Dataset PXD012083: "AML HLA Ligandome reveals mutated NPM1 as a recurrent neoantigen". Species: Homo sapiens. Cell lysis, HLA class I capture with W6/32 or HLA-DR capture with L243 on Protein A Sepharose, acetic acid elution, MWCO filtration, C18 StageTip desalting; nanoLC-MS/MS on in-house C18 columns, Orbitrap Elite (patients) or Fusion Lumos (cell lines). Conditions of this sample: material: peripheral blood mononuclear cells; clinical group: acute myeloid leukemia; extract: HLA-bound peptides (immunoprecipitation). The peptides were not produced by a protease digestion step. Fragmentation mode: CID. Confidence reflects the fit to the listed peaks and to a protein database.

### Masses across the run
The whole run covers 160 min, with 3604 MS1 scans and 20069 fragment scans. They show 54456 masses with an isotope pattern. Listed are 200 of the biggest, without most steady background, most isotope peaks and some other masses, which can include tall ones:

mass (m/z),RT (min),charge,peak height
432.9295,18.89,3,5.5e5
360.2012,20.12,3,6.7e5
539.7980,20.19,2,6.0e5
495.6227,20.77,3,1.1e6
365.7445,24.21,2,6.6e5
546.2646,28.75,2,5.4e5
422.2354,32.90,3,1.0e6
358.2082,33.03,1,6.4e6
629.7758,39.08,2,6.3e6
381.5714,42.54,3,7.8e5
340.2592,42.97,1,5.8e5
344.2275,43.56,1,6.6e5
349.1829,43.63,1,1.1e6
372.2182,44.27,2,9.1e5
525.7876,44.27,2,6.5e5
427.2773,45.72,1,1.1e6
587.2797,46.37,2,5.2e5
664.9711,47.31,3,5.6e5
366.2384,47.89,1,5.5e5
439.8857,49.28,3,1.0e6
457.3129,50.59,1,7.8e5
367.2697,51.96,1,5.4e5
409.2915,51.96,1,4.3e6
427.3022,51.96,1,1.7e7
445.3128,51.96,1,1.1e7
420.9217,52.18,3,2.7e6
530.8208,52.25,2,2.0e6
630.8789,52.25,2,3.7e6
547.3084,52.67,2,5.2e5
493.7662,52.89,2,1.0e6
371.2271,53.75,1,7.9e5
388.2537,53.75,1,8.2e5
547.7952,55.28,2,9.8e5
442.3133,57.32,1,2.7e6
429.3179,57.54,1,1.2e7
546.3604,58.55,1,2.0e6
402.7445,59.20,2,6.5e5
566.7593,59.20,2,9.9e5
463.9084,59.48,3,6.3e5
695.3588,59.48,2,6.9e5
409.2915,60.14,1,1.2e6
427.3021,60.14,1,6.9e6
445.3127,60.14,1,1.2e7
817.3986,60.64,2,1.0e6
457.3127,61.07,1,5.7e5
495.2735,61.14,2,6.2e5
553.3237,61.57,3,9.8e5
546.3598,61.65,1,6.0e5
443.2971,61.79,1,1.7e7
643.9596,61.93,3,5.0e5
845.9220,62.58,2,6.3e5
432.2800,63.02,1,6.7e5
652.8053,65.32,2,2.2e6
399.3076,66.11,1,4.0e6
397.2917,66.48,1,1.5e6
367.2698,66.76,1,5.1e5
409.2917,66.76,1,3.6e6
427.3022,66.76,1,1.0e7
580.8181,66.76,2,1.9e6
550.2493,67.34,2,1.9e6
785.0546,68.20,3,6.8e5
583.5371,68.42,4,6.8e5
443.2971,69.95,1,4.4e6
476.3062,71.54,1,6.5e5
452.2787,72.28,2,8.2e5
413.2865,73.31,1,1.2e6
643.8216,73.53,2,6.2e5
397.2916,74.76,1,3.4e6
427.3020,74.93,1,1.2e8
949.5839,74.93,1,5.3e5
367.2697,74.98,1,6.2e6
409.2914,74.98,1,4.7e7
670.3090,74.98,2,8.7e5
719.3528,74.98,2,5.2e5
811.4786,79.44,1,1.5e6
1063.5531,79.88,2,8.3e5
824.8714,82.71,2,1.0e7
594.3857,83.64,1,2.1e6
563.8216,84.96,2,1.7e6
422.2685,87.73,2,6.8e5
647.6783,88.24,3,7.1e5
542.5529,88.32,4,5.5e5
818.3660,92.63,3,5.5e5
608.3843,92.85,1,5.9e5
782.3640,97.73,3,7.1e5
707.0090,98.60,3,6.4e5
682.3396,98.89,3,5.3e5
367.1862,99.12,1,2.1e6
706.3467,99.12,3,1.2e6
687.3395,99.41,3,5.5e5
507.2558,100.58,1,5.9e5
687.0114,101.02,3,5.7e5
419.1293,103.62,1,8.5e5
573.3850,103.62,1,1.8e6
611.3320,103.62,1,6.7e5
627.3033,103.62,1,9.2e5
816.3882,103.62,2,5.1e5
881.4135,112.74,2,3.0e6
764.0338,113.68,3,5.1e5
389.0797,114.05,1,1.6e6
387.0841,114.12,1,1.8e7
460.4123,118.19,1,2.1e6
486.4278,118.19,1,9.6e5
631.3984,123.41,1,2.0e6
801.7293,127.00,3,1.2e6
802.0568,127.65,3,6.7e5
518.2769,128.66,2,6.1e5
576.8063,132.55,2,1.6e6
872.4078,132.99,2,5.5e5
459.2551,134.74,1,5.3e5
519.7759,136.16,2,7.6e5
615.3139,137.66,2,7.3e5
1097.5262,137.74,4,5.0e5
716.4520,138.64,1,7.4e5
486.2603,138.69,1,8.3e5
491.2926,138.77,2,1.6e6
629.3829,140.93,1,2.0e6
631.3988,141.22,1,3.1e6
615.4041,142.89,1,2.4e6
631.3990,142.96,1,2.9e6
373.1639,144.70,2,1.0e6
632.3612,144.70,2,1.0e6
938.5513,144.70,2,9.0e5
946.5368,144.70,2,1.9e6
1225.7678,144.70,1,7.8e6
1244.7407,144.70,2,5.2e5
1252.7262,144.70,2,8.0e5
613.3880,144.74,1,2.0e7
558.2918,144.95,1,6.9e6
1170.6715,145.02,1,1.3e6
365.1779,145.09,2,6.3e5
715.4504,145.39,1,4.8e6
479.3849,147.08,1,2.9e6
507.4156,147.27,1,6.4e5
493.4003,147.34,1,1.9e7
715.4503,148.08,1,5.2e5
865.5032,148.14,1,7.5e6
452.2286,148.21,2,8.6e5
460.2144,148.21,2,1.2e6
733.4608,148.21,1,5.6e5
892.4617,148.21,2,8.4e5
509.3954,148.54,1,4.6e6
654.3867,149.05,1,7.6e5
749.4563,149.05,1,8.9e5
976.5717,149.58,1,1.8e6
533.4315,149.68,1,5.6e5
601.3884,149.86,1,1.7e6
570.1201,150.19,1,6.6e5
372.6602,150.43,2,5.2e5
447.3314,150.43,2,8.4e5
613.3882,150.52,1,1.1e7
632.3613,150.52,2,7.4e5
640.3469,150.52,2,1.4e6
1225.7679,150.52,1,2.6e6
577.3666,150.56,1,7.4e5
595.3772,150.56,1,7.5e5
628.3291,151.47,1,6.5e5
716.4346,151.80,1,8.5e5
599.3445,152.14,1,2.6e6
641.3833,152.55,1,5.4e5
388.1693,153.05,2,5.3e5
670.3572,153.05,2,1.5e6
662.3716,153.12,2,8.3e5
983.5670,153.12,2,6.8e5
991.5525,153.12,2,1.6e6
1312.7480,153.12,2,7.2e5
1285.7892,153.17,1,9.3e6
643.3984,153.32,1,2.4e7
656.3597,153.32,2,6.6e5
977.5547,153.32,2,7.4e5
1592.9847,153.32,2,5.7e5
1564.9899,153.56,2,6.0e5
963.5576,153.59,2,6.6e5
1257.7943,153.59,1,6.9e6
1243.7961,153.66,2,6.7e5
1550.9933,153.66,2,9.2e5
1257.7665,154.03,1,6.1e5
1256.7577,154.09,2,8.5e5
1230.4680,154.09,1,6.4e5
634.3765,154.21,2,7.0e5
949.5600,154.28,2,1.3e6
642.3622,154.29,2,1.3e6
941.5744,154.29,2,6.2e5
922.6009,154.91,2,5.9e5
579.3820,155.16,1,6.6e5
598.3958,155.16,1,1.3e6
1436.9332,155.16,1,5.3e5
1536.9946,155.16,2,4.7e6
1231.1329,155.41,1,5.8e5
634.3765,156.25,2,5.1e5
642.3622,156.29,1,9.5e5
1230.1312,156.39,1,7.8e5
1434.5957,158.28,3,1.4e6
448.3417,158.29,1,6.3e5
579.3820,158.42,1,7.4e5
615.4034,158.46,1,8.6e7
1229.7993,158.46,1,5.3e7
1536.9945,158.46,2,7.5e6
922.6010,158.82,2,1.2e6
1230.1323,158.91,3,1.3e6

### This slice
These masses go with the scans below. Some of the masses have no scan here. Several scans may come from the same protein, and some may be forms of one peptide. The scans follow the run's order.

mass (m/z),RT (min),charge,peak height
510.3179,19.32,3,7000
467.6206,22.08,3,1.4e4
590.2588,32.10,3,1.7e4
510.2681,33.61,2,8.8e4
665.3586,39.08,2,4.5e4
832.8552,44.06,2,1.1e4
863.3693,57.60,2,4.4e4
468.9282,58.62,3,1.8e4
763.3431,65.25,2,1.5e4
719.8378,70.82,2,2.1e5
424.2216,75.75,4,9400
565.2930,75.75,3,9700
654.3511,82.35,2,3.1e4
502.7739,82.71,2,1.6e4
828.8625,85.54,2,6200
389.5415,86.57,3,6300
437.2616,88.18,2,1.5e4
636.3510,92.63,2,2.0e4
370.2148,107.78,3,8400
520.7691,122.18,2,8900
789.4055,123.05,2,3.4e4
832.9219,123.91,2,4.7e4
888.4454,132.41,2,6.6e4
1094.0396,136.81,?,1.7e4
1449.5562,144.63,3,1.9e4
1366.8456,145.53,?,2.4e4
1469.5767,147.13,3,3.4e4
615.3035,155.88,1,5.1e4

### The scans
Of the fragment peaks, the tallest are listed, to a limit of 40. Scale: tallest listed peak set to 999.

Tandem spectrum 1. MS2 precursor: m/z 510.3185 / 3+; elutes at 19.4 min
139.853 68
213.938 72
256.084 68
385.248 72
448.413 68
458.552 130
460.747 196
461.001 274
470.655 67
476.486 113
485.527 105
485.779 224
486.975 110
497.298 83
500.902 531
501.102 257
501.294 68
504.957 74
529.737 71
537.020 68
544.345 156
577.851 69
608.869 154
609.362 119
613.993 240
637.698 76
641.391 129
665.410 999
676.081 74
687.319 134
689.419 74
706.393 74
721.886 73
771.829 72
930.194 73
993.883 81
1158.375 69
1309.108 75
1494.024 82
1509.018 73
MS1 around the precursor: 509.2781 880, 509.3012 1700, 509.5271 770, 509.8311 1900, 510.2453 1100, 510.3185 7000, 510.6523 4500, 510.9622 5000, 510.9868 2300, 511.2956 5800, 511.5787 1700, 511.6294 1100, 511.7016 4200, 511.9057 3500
Identified fragments: y6 689.419, y10^2 544.345, y11^2 +E 608.869, y12^2 +L 665.410, b6 641.391, b7^2 +K 385.248
Best hit: AKLEKAKAKELATK - 0.90

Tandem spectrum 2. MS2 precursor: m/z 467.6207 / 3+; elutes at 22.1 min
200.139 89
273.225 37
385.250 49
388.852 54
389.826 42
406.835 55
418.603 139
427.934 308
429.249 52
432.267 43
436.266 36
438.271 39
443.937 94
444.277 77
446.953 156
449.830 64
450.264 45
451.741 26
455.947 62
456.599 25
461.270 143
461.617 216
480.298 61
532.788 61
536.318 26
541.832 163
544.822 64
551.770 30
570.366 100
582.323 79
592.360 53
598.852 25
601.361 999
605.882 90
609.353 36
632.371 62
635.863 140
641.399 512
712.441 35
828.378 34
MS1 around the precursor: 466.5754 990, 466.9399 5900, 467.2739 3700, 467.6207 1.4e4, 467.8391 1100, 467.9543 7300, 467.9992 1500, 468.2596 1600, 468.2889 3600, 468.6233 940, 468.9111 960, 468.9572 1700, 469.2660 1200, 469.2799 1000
Relative to scan 1, this peptide measures about 128.09 Da lighter. The peaks in common include scan 1's b6 and b7^2. Shifted by that mass, divided by the ion's charge: that scan's y10^2 to 480.298 (y9^2 here), y11^2 to 544.822 (y10^2 here), y12^2 to 601.361 (y11^2 here).
Identified fragments: y9^2 480.298, y10^2 +E 544.822, y11^2 +L 601.361, b2 +AK 200.139, b5 +LEK 570.366, b6 +A 641.399, b7^2 +K 385.250, b11^2 605.882, y11-18^2 592.360, precursor-18^3 461.617
Best hit: AKLEKAKAKELAT - 0.99

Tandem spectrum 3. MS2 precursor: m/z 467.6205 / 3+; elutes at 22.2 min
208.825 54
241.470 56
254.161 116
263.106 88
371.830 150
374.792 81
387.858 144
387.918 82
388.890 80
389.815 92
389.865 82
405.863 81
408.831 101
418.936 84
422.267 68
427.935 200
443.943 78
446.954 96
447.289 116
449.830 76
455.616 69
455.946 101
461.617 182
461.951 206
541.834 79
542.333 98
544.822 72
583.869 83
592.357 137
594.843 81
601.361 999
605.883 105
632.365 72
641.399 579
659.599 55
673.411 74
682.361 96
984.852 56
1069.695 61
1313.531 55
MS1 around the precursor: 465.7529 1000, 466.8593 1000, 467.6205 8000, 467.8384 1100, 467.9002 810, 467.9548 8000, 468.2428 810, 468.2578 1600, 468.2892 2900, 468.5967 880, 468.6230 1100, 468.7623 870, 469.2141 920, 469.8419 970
The same precursor as scan 2 and at about the same time. The peaks in common include that scan's b6, b11^2, y10^2 and y11^2.
Identified fragments: y6 632.365, y10^2 544.822, y11^2 +L 601.361, y12^3 +K 443.943, b6 641.399, b11^2 605.883, y11-18^2 592.357, precursor-18^3 461.617, precursor-17^3 461.951
Best hit: AKLEKAKAKELAT - 0.90

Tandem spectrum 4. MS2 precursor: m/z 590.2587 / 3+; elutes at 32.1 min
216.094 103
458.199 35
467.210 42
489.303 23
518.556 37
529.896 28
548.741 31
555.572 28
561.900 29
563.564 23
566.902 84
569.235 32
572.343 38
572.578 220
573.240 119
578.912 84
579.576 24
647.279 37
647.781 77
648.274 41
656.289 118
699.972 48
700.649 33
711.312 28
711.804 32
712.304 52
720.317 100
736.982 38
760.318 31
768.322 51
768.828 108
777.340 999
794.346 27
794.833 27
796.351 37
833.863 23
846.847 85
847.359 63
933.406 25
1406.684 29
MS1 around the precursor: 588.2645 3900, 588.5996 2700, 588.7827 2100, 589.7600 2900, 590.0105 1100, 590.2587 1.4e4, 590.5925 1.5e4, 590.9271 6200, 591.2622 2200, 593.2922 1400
Identified fragments: y6 796.351, y7 +H 933.406, y7^2 467.210, y8^2 +Y 548.741, y10^2 +QS 656.289, y11^2 +Q 720.317, y12^2 +N 777.340, b2 +SQ 216.094, b4 +NQ 458.199, b13^2 794.346, y10-18^2 647.279, y10-17^2 647.781, y11-18^2 711.312, y11-17^2 711.804, y12-18^2 768.322, y12-17^2 768.828, b5-17 569.235, y11-17^2 13C 712.304
Best hit: SQNQQSYHSQRENY - 0.99

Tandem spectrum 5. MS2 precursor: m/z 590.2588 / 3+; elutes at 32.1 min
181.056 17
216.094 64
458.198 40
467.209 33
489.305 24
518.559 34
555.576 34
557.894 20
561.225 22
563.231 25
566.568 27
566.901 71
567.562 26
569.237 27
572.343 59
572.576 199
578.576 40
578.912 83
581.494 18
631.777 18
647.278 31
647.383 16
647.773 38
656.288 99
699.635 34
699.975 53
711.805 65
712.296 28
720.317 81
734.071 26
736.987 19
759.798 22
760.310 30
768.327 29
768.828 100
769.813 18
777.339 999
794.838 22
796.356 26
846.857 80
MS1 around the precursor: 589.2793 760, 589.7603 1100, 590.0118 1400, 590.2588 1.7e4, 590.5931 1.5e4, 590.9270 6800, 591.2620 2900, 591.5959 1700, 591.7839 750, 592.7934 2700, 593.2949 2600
The same precursor as scan 4 and at about the same time. Shared peaks include scan 4's b4, y6, y7^2, y10^2, y11^2 and y12^2.
Identified fragments: y6 796.356, y7^2 +H 467.209, y10^2 +QSY 656.288, y11^2 +Q 720.317, y12^2 +N 777.339, y12^3 518.559, b4 458.198, y10-18^2 647.278, y10-17^2 647.773, y11-17^2 711.805, y12-18^2 768.327, y12-17^2 768.828
Best hit: SQNQQSYHSQRENY - 0.90

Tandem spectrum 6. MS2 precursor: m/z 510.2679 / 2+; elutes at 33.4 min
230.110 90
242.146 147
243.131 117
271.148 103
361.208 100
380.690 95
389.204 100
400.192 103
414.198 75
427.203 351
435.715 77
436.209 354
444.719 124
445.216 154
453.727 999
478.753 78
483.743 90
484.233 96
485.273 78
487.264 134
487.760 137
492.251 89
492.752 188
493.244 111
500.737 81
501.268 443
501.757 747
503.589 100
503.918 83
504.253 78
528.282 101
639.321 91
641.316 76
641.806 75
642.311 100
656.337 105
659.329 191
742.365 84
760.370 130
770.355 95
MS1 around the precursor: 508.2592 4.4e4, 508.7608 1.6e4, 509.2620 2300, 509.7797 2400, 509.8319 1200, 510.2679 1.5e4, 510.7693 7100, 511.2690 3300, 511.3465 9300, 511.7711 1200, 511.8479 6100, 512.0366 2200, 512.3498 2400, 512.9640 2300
Identified fragments: y3 +TQI 361.208, y4 +M 492.251, b2 +NR 271.148, b3 +E 400.192, b4 +K 528.282, b5 +M 659.329, b6 +T 760.370, b6^2 380.690, b7^2 +Q 444.719, y2-18 242.146, y2-17 243.131, b5-18 641.316, b5-17 642.311, b6-18 742.365, b7-18^2 435.715, b7-17^2 436.209, precursor-18^2 501.268, precursor-17^2 501.757, int TQ 230.110
Best hit: NREKMTQI - 0.99

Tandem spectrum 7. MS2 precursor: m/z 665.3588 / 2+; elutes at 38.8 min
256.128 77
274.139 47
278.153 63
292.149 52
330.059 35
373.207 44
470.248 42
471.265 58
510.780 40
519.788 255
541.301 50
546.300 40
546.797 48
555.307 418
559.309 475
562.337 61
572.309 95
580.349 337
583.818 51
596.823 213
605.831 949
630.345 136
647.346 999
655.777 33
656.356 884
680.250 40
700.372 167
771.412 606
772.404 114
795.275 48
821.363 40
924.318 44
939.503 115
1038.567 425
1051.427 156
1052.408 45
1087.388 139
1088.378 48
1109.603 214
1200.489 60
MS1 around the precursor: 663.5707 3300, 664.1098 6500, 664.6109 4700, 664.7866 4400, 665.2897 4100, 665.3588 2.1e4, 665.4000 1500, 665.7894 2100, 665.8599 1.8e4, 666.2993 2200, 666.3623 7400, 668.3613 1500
Identified fragments: y3 +ATT 292.149, y6 +PAV 559.309, y7 +A 630.345, b4 471.265, b5 +T 572.309, b6 +Q 700.372, b7 +A 771.412, b9 +PA 939.503, b9^2 470.248, b10 +V 1038.567, b10^2 519.788, b11 +A 1109.603, b11^2 555.307, b12^2 +T 605.831, y3-18 274.139, y4-18 373.207, y6-18 541.301, b10-18^2 510.780, b11-18^2 546.300, b11-17^2 546.797, b12-18^2 596.823, precursor-18^2 656.356
Best hit: SVQRTQAPAVATT - 0.99

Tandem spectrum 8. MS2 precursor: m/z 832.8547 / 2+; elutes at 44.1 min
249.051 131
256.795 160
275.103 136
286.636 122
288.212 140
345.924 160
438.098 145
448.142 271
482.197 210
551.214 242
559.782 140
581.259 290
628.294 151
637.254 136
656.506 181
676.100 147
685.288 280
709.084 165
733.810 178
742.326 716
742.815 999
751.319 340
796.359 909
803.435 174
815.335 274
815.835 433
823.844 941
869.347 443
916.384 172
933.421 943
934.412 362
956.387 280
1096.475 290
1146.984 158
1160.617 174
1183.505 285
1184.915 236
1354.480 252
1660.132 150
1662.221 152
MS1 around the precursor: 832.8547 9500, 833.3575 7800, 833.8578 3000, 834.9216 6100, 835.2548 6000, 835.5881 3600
Relative to scan 4, this peptide measures about 104.06 Da lighter. The peaks in common include that scan's y6 and y7. Moved by the same mass, divided by the ion's charge: that scan's b13^2 to 742.326 (b12^2 here).
Identified fragments: y4 581.259, y6 +SQ 796.359, y7 +H 933.421, y8 +Y 1096.475, y9 +S 1183.505, b4 482.197, b7 +SYH 869.347, b8 +S 956.387, b11^2 +QRE 685.288, b12^2 +N 742.326, y7-17 916.384, b5-18 551.214, b12-17^2 733.810, precursor-18^2 823.844
Best hit: [Gln->pyro-Glu]-QNQQSYHSQRENY - 0.99

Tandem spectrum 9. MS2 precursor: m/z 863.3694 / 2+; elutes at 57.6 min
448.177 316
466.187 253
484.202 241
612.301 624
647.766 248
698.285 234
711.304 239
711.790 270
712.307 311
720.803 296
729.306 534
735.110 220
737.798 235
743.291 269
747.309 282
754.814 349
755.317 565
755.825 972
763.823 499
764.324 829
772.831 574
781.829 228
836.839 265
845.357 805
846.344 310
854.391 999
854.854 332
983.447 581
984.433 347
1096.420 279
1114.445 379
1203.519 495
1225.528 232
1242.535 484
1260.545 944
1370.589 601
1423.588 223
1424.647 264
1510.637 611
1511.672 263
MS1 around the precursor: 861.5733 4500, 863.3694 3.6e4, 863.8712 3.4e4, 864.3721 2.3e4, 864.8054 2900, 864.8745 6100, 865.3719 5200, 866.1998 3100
Identified fragments: y4 484.202, y5 +K 612.301, y7 +NQ 854.391, y8 +E 983.447, y10 +GY 1203.519, y11 +G 1260.545, y12 +Y 1423.588, y12^2 712.307, y13 +S 1510.637, y13^2 755.825, b4 466.187, b7 +GGY 743.291, b10 +ENQ 1114.445, b11 +K 1242.535, b12 +Q 1370.589, b13^2 +S 729.306, b14^2 +S 772.831, y13-17^2 747.309, b4-18 448.177, b10-18 1096.420, b11-17 1225.528, b13-17^2 720.803, b14-18^2 763.823, b14-17^2 764.324, precursor-17^2 854.854
Best hit: SQSYGGYENQKQSSY - 0.99

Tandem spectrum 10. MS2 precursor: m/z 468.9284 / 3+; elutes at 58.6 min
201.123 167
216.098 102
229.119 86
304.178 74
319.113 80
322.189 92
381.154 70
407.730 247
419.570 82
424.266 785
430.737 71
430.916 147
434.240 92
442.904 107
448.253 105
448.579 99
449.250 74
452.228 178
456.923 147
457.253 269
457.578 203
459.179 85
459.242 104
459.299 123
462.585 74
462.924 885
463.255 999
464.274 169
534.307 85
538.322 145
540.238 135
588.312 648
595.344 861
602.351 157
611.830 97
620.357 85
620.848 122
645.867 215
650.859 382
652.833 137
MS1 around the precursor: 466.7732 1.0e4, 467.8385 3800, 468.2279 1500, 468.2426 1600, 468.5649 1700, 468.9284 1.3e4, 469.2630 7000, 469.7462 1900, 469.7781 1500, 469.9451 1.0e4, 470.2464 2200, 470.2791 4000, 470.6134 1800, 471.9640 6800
Identified fragments: y7^2 424.266, y9^2 +ID 538.322, y10^2 +N 595.344, y11^2 +T 645.867, y11^3 430.916, b2 +NT 216.098, b5-18 540.238, b11-17^2 611.830, precursor-18^3 462.924, precursor-17^3 463.255, int ID-28 201.123, int ID 229.119
Best hit: NTNIDGRRKIAF - 0.90

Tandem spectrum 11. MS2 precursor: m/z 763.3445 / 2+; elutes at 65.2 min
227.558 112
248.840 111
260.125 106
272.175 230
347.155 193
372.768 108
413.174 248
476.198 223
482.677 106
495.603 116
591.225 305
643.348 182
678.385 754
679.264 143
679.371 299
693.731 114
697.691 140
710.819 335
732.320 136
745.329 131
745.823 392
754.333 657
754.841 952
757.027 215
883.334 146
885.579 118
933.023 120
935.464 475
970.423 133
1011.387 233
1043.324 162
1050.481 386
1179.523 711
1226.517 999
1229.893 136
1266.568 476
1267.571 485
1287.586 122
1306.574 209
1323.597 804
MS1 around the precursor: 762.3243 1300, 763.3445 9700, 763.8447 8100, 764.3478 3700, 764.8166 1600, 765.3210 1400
Identified fragments: y3 +GPS 260.125, y4 +S 347.155, y5 +E 476.198, y6 +D 591.225, y8 +EY 883.334, y9 +Q 1011.387, y11 +SK 1226.517, b5 643.348, b7 +EY 935.464, b8 +D 1050.481, b9 +E 1179.523, b10 +S 1266.568, b11 +G 1323.597, b12^2 +P 710.819, b11-17 1306.574, a2 272.175, precursor-18^2 754.333, precursor-17^2 754.841, b10 13C 1267.571
Best hit: WISKQEYDESGPS - 0.99

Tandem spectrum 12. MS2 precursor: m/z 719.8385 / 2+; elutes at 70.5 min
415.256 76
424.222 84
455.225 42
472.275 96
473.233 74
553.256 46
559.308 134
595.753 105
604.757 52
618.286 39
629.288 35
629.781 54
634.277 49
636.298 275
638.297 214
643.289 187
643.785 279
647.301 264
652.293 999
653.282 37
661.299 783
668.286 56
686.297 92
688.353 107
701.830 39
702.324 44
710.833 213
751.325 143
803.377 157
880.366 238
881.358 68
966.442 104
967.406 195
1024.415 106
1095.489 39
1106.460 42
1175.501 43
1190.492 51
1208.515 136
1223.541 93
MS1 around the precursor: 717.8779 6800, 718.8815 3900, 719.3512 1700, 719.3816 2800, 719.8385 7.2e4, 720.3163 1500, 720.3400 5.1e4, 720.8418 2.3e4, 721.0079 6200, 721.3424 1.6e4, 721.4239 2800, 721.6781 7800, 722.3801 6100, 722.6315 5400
Identified fragments: y4 415.256, y5 +G 472.275, y6 +S 559.308, y7 +E 688.353, y8 +D 803.377, y9 +Y 966.442, y10 +E 1095.489, y11 +Q 1223.541, b4 473.233, b5 +Y 636.298, b6 +D 751.325, b7 +E 880.366, b8 +S 967.406, b9 +G 1024.415, b11 +PS 1208.515, b11^2 604.757, b12^2 +I 661.299, b4-18 455.225, b5-18 618.286, b11-18 1190.492, b11-18^2 595.753, b12-18^2 652.293, precursor-18^2 710.833
Best hit: SKQEYDESGPSIV - 0.99

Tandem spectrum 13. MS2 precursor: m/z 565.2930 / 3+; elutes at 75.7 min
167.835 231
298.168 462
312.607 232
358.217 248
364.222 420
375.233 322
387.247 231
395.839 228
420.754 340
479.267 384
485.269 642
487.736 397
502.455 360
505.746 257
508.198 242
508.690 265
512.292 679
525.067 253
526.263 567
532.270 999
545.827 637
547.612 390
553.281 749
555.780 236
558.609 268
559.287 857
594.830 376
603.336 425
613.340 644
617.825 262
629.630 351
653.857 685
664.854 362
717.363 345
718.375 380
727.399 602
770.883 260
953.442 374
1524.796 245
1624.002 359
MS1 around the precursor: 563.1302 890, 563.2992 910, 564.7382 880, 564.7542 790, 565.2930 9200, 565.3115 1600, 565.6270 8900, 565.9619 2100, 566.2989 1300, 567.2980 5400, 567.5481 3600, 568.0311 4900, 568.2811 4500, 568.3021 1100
Identified fragments: y3 +TRV 375.233, y4 +H 512.292, y5 +T 613.340, y7^2 +VK 420.754, y9^2 +HL 545.827, y10^2 +D 603.336, y11^2 +T 653.857, y12^2 +F 727.399, y12^3 485.269, b8 953.442, y5-18^2 298.168, y10-17^2 594.830, b9-18^2 532.270, precursor-18^3 559.287
Best hit: [Gln->pyro-Glu]-QEFTDHLVKTHTRV - 0.99

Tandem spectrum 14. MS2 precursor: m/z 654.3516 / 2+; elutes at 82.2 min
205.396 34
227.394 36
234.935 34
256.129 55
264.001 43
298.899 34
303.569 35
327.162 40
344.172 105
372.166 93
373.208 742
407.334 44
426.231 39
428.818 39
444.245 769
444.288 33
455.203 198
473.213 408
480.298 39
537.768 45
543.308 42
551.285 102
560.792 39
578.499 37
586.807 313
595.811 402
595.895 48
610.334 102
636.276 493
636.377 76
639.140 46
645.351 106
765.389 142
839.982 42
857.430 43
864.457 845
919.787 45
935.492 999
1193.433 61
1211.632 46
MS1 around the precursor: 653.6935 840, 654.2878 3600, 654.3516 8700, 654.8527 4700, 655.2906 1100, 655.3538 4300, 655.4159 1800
Identified fragments: y4 373.208, y5 +A 444.245, y6 +V 543.308, b7 765.389, b8 +V 864.457, b9 +A 935.492, b12^2 +PSA 595.811, y5-18 426.231, b11-18^2 551.285, b12-18^2 586.807, precursor-18^2 645.351, int APS 256.129
Best hit: SSFSRTVVAPSAV - 0.90

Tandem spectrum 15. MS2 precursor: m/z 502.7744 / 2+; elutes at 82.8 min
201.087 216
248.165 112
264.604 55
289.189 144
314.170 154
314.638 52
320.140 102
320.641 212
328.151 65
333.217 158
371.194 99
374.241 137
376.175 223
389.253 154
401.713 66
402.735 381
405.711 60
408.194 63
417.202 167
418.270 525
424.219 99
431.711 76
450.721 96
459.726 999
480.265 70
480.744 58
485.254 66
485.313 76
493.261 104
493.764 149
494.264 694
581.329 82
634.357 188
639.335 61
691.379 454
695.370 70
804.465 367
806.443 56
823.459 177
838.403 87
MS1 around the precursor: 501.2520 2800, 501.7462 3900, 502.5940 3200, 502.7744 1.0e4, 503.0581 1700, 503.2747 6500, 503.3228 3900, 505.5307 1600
Identified fragments: y3 +NKY 424.219, y5 +PL 634.357, y6 +G 691.379, y7 +L 804.465, y7^2 402.735, b2 +AE 201.087, b3 +L 314.170, b4 +G 371.194, b6 +PL 581.329, b7 +N 695.370, b8 +K 823.459, b8-17 806.443, precursor-18^2 493.764, precursor-17^2 494.264
Best hit: AELGPLNKY - 0.99

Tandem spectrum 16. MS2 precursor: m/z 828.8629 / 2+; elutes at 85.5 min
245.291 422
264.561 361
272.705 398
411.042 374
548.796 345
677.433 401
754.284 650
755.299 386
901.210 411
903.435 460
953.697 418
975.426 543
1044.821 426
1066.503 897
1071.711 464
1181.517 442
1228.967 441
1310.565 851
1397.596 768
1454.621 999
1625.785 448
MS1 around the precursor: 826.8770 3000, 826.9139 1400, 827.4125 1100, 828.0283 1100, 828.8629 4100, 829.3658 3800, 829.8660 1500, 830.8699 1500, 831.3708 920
Relative to scan 11, the neutral mass is about 131.04 Da heavier. Shifted by that mass: scan 11's b7 to 1066.503 (b8 here), b8 to 1181.517 (b9 here), b9 to 1310.565 (b10 here), b10 to 1397.596 (b11 here), b11 to 1454.621 (b12 here).
Identified fragments: y7 754.284, b7 903.435, b8 +Y 1066.503, b9 +D 1181.517, b10 +E 1310.565, b11 +S 1397.596, b12 +G 1454.621
Best hit: MWISKQEYDESGPS - 0.90

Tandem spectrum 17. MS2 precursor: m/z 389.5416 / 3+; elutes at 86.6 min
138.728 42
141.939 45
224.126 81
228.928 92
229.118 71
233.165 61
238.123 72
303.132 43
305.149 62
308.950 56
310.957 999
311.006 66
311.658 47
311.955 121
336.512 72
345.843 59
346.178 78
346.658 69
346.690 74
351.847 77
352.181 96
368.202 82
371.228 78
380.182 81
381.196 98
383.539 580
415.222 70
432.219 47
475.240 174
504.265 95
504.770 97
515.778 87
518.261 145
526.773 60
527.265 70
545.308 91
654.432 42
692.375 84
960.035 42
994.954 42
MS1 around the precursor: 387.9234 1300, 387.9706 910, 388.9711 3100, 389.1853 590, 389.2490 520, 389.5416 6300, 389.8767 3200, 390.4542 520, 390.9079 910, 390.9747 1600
Identified fragments: y3 +YHL 432.219, y4 +I 545.308, y5 +F 692.375, y5^2 346.690, y6^2 +H 415.222, b4 475.240, b4^2 238.123, b5^2 +F 311.658, b6^2 +I 368.202, b8^2 +YH 518.261, b4-18^2 229.118, precursor-18^3 383.539
Best hit: HTVHFIYHL - 0.99

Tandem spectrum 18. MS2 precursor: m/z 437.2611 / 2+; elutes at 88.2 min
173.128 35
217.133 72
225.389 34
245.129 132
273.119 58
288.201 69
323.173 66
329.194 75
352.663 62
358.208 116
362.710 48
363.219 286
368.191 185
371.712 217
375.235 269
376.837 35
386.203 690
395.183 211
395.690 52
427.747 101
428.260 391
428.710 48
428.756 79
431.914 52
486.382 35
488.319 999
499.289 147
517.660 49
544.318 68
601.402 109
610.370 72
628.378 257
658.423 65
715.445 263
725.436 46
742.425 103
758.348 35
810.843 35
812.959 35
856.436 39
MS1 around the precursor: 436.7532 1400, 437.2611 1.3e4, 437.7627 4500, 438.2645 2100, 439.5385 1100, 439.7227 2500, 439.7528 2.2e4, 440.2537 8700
Identified fragments: y2 +RI 288.201, y3 +S 375.235, y4 +I 488.319, y5 +I 601.402, y6 +G 658.423, y7 +G 715.445, b4 273.119, b5 +I 386.203, b6 +I 499.289, b8 +SR 742.425, b8^2 371.712, y3-17 358.208, b5-18 368.191, b8-18^2 362.710, precursor-18^2 428.260
Best hit: SAGGIISRI - 0.99

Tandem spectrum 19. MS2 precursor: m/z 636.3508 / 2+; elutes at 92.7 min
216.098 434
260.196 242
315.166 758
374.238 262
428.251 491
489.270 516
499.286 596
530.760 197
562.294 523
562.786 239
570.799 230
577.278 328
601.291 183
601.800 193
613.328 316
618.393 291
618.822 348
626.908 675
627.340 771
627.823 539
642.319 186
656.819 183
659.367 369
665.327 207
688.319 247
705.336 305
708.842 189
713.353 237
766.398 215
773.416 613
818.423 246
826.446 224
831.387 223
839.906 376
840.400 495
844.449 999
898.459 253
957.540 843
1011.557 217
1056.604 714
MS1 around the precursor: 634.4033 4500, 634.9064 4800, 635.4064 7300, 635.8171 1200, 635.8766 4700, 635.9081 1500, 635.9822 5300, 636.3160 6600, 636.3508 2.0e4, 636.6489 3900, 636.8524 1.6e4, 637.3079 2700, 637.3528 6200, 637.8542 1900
Identified fragments: y2 +KL 260.196, y3 +N 374.238, y4 +D 489.270, y6 +GL 659.367, y7 +N 773.416, y8 +A 844.449, y9 +L 957.540, y10 +V 1056.604, b2 +SQ 216.098, b3 +V 315.166, b4 +L 428.251, b5 +A 499.286, b6 +N 613.328, b9 +GLD 898.459, b11^2 +NK 570.799, y8-18 826.446, b8-17 766.398, b11-17^2 562.294, precursor-18^2 627.340
Best hit: SQVLANGLDNKL - 0.99

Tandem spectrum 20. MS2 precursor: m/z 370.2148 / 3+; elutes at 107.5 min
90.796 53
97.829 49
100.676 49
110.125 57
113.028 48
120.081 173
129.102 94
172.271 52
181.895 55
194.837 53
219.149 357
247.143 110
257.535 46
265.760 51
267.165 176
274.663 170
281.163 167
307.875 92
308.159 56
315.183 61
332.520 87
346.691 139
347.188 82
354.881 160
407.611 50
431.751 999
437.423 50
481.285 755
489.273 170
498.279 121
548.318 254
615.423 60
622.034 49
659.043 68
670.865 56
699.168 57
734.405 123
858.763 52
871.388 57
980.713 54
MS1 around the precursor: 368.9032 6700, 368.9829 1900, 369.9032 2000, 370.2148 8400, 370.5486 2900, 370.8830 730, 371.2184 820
Identified fragments: y4 548.318, y4^2 274.663, y5 +W 734.405, y6^2 +K 431.751, y7^2 +V 481.285, b2 +FV 247.143, b4^2 +KW 281.163, b7^2 +PRY 489.273, a2 219.149, int KW 315.183, F immonium 120.081
Best hit: FVKWPRYI - 0.99

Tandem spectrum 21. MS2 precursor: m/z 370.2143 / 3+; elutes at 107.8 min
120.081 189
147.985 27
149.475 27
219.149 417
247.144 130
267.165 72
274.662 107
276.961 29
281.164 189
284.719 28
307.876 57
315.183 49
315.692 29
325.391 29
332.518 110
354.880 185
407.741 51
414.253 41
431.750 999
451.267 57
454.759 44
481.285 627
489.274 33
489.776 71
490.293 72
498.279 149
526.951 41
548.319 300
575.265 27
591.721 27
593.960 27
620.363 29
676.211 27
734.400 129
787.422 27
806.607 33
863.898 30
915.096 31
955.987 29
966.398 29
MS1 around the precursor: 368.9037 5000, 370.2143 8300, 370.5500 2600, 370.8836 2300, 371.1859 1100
Same precursor as scan 20 and at about the same time. Recurring here: that scan's b2, b4^2, b7^2, y4, y4^2, y5, y6^2 and y7^2.
Identified fragments: y3 +RYI 451.267, y4 +P 548.319, y4^2 274.662, y5 +W 734.400, y6^2 +K 431.750, y7^2 +V 481.285, b2 +FV 247.144, b4^2 +KW 281.164, b6^2 +PR 407.741, b7^2 +Y 489.274, a2 219.149, int KW 315.183, int VKW 414.253, F immonium 120.081
Best hit: FVKWPRYI - 0.99

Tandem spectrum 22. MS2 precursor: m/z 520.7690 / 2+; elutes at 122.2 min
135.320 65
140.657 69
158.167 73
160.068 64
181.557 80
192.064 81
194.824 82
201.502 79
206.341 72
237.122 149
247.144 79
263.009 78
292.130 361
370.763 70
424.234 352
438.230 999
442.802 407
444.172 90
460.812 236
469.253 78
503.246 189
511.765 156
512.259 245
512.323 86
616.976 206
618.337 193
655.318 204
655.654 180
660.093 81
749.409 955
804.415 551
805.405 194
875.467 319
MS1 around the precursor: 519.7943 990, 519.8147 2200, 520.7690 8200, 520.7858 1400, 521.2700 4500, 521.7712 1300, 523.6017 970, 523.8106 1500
Identified fragments: y2 +AF 237.122, y6 749.409, b2 +YQ 292.130, b5 +GRL 618.337, b6 +W 804.415, b7^2 +A 438.230, precursor-18^2 511.765, precursor-17^2 512.259
Best hit: YQGRLWAF - 0.90

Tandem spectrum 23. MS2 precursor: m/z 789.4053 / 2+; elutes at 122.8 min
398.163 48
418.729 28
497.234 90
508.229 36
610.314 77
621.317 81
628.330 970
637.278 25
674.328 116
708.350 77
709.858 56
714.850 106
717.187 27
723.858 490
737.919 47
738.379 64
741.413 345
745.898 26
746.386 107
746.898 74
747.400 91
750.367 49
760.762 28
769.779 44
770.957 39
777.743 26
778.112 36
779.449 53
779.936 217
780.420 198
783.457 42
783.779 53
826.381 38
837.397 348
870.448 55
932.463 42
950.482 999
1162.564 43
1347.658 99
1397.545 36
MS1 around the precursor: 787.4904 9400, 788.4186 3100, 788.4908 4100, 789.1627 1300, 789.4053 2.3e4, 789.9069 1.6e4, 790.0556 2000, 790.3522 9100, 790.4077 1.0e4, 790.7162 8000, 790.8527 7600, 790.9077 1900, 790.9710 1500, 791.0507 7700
Identified fragments: y6 628.330, y7 +L 741.413, y8 +E 870.448, y13^2 745.898, b6 708.350, b7 +E 837.397, b8 +L 950.482, b10 +PD 1162.564, b12 +GQ 1347.658, b12^2 674.328, b13^2 +V 723.858, y6-18 610.314, b8-18 932.463, b13-18^2 714.850, int PDGQV 497.234
Best hit: SLEKSYELPDGQVI - 0.99

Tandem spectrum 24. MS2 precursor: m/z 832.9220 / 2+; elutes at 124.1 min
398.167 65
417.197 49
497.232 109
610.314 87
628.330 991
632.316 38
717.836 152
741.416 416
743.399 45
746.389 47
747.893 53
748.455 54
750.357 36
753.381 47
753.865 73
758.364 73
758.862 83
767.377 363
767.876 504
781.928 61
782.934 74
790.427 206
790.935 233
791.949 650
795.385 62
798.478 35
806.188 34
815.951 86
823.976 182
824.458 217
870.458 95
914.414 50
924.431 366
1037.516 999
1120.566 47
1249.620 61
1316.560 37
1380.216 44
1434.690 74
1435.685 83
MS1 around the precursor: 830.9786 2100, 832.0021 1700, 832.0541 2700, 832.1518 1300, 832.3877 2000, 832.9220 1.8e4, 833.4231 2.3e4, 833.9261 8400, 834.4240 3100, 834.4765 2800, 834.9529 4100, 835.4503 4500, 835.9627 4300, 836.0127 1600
Relative to scan 23, the neutral mass is about 87.03 Da heavier. The peaks in common include that scan's y6, y7 and y8. Shifted by that mass, divided by the ion's charge: that scan's b6 to 795.385 (b7 here), b7 to 924.431 (b8 here), b8 to 1037.516 (b9 here), b12 to 1434.690 (b13 here), b12^2 to 717.836 (b13^2 here).
Identified fragments: y6 628.330, y7 +L 741.416, y8 +E 870.458, y10 +SY 1120.566, b4 417.197, b6 +KS 632.316, b7 +Y 795.385, b8 +E 924.431, b9 +L 1037.516, b13 1434.690, b13^2 717.836, b14^2 +V 767.377, y6-18 610.314, b14-18^2 758.364, b14-17^2 758.862, int PDGQ 398.167, int PDGQV 497.232, b14^2 13C 767.876, b13 13C 1435.685
Best hit: SSLEKSYELPDGQVI - 0.99

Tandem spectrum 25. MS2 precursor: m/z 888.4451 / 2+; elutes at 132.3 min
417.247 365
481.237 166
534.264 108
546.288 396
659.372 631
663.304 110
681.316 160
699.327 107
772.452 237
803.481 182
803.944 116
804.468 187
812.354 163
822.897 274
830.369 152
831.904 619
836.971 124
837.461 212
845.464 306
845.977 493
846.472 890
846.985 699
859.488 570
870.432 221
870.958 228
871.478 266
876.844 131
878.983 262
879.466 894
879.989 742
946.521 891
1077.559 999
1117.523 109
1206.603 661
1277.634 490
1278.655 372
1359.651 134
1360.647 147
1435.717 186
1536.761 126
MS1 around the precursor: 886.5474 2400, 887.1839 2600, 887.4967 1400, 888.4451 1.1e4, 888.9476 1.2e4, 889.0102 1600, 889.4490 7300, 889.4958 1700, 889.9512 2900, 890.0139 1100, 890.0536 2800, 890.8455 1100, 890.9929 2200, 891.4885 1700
Identified fragments: y3 +ERI 417.247, y4 +E 546.288, y5 +L 659.372, y6 +I 772.452, y7 +S 859.488, y8 +S 946.521, y9 +M 1077.559, y10 +E 1206.603, y11 +A 1277.634, y13 +GT 1435.717, y14 +T 1536.761, b7 699.327, b8 +M 830.369, b11 +SSI 1117.523, b13 +LE 1359.651, b15^2 +ER 822.897, b5-18 481.237, b7-18 681.316, b8-18 812.354, b13 13C 1360.647
Best hit: [Gln->pyro-Glu]-QKTGTAEMSSILEERI - 0.99

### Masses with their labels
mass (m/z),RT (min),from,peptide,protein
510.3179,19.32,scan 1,AKLEKAKAKELATK,RPL7A
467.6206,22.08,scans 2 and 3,AKLEKAKAKELAT,RPL7A
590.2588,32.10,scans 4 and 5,SQNQQSYHSQRENY,TAF15
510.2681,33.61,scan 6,NREKMTQI,ACTB (or a close relative)
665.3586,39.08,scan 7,SVQRTQAPAVATT,RPS2
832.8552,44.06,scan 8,[Gln->pyro-Glu]-QNQQSYHSQRENY,TAF15
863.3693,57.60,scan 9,SQSYGGYENQKQSSY,TAF15
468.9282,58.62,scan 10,NTNIDGRRKIAF,RPS18
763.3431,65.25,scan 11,WISKQEYDESGPS,ACTB (or a close relative)
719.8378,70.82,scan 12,SKQEYDESGPSIV,ACTB (or a close relative)
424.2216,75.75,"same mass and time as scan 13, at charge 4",[Gln->pyro-Glu]-QEFTDHLVKTHTRV,RPS2
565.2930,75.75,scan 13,[Gln->pyro-Glu]-QEFTDHLVKTHTRV,RPS2
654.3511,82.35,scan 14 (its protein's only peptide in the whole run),SSFSRTVVAPSAV,NDUFB11 (rests on one peptide)
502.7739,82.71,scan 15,AELGPLNKY,SYK
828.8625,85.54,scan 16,MWISKQEYDESGPS,ACTB (or a close relative)
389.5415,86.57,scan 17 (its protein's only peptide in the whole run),HTVHFIYHL,NAT8B (or a close relative) (rests on one peptide)
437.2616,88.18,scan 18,SAGGIISRI,SYK
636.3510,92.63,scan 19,SQVLANGLDNKL,RPS18
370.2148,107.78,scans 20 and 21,FVKWPRYI,RPL7A
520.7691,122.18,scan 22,YQGRLWAF,DEFA3 (or a close relative)
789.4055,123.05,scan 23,SLEKSYELPDGQVI,ACTB (or a close relative)
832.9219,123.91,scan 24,SSLEKSYELPDGQVI,ACTB (or a close relative)
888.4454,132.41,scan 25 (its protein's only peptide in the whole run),[Gln->pyro-Glu]-QKTGTAEMSSILEERI,ATP5F1A (rests on one peptide)
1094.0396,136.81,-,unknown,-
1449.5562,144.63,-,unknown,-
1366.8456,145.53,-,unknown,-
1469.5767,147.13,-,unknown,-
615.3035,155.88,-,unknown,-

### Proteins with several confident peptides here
- Scans 1, 2, 3, 20 and 21: 3 peptides of Large ribosomal subunit protein eL8 (RPL7A, P62424). These scans cover residues 54-61 and 251-264 of its 266 residues.
- Scans 4, 5, 8 and 9: 3 peptides of TATA-binding protein-associated factor 2N (TAF15, Q92804). These scans cover residues 64-78 and 143-156 of its 592 residues.
- Scans 6, 11, 12, 16, 23 and 24: 6 peptides of Actin, cytoplasmic 1 (ACTB, P60709). These scans cover residues 115-122, 234-248 and 355-370 of its 375 residues. Each could also come from a close relative.
- Scans 7 and 13: 2 peptides of Small ribosomal subunit protein uS5 (RPS2, P15880). These scans cover residues 267-293 of its 293 residues.
- Scans 10 and 19: 2 peptides of Small ribosomal subunit protein uS13 (RPS18, P62269). These scans cover residues 17-28 and 96-107 of its 152 residues.
- Scans 15 and 18: 2 peptides of Tyrosine-protein kinase SYK (SYK, P43405). These scans cover residues 285-293 and 451-459 of its 635 residues.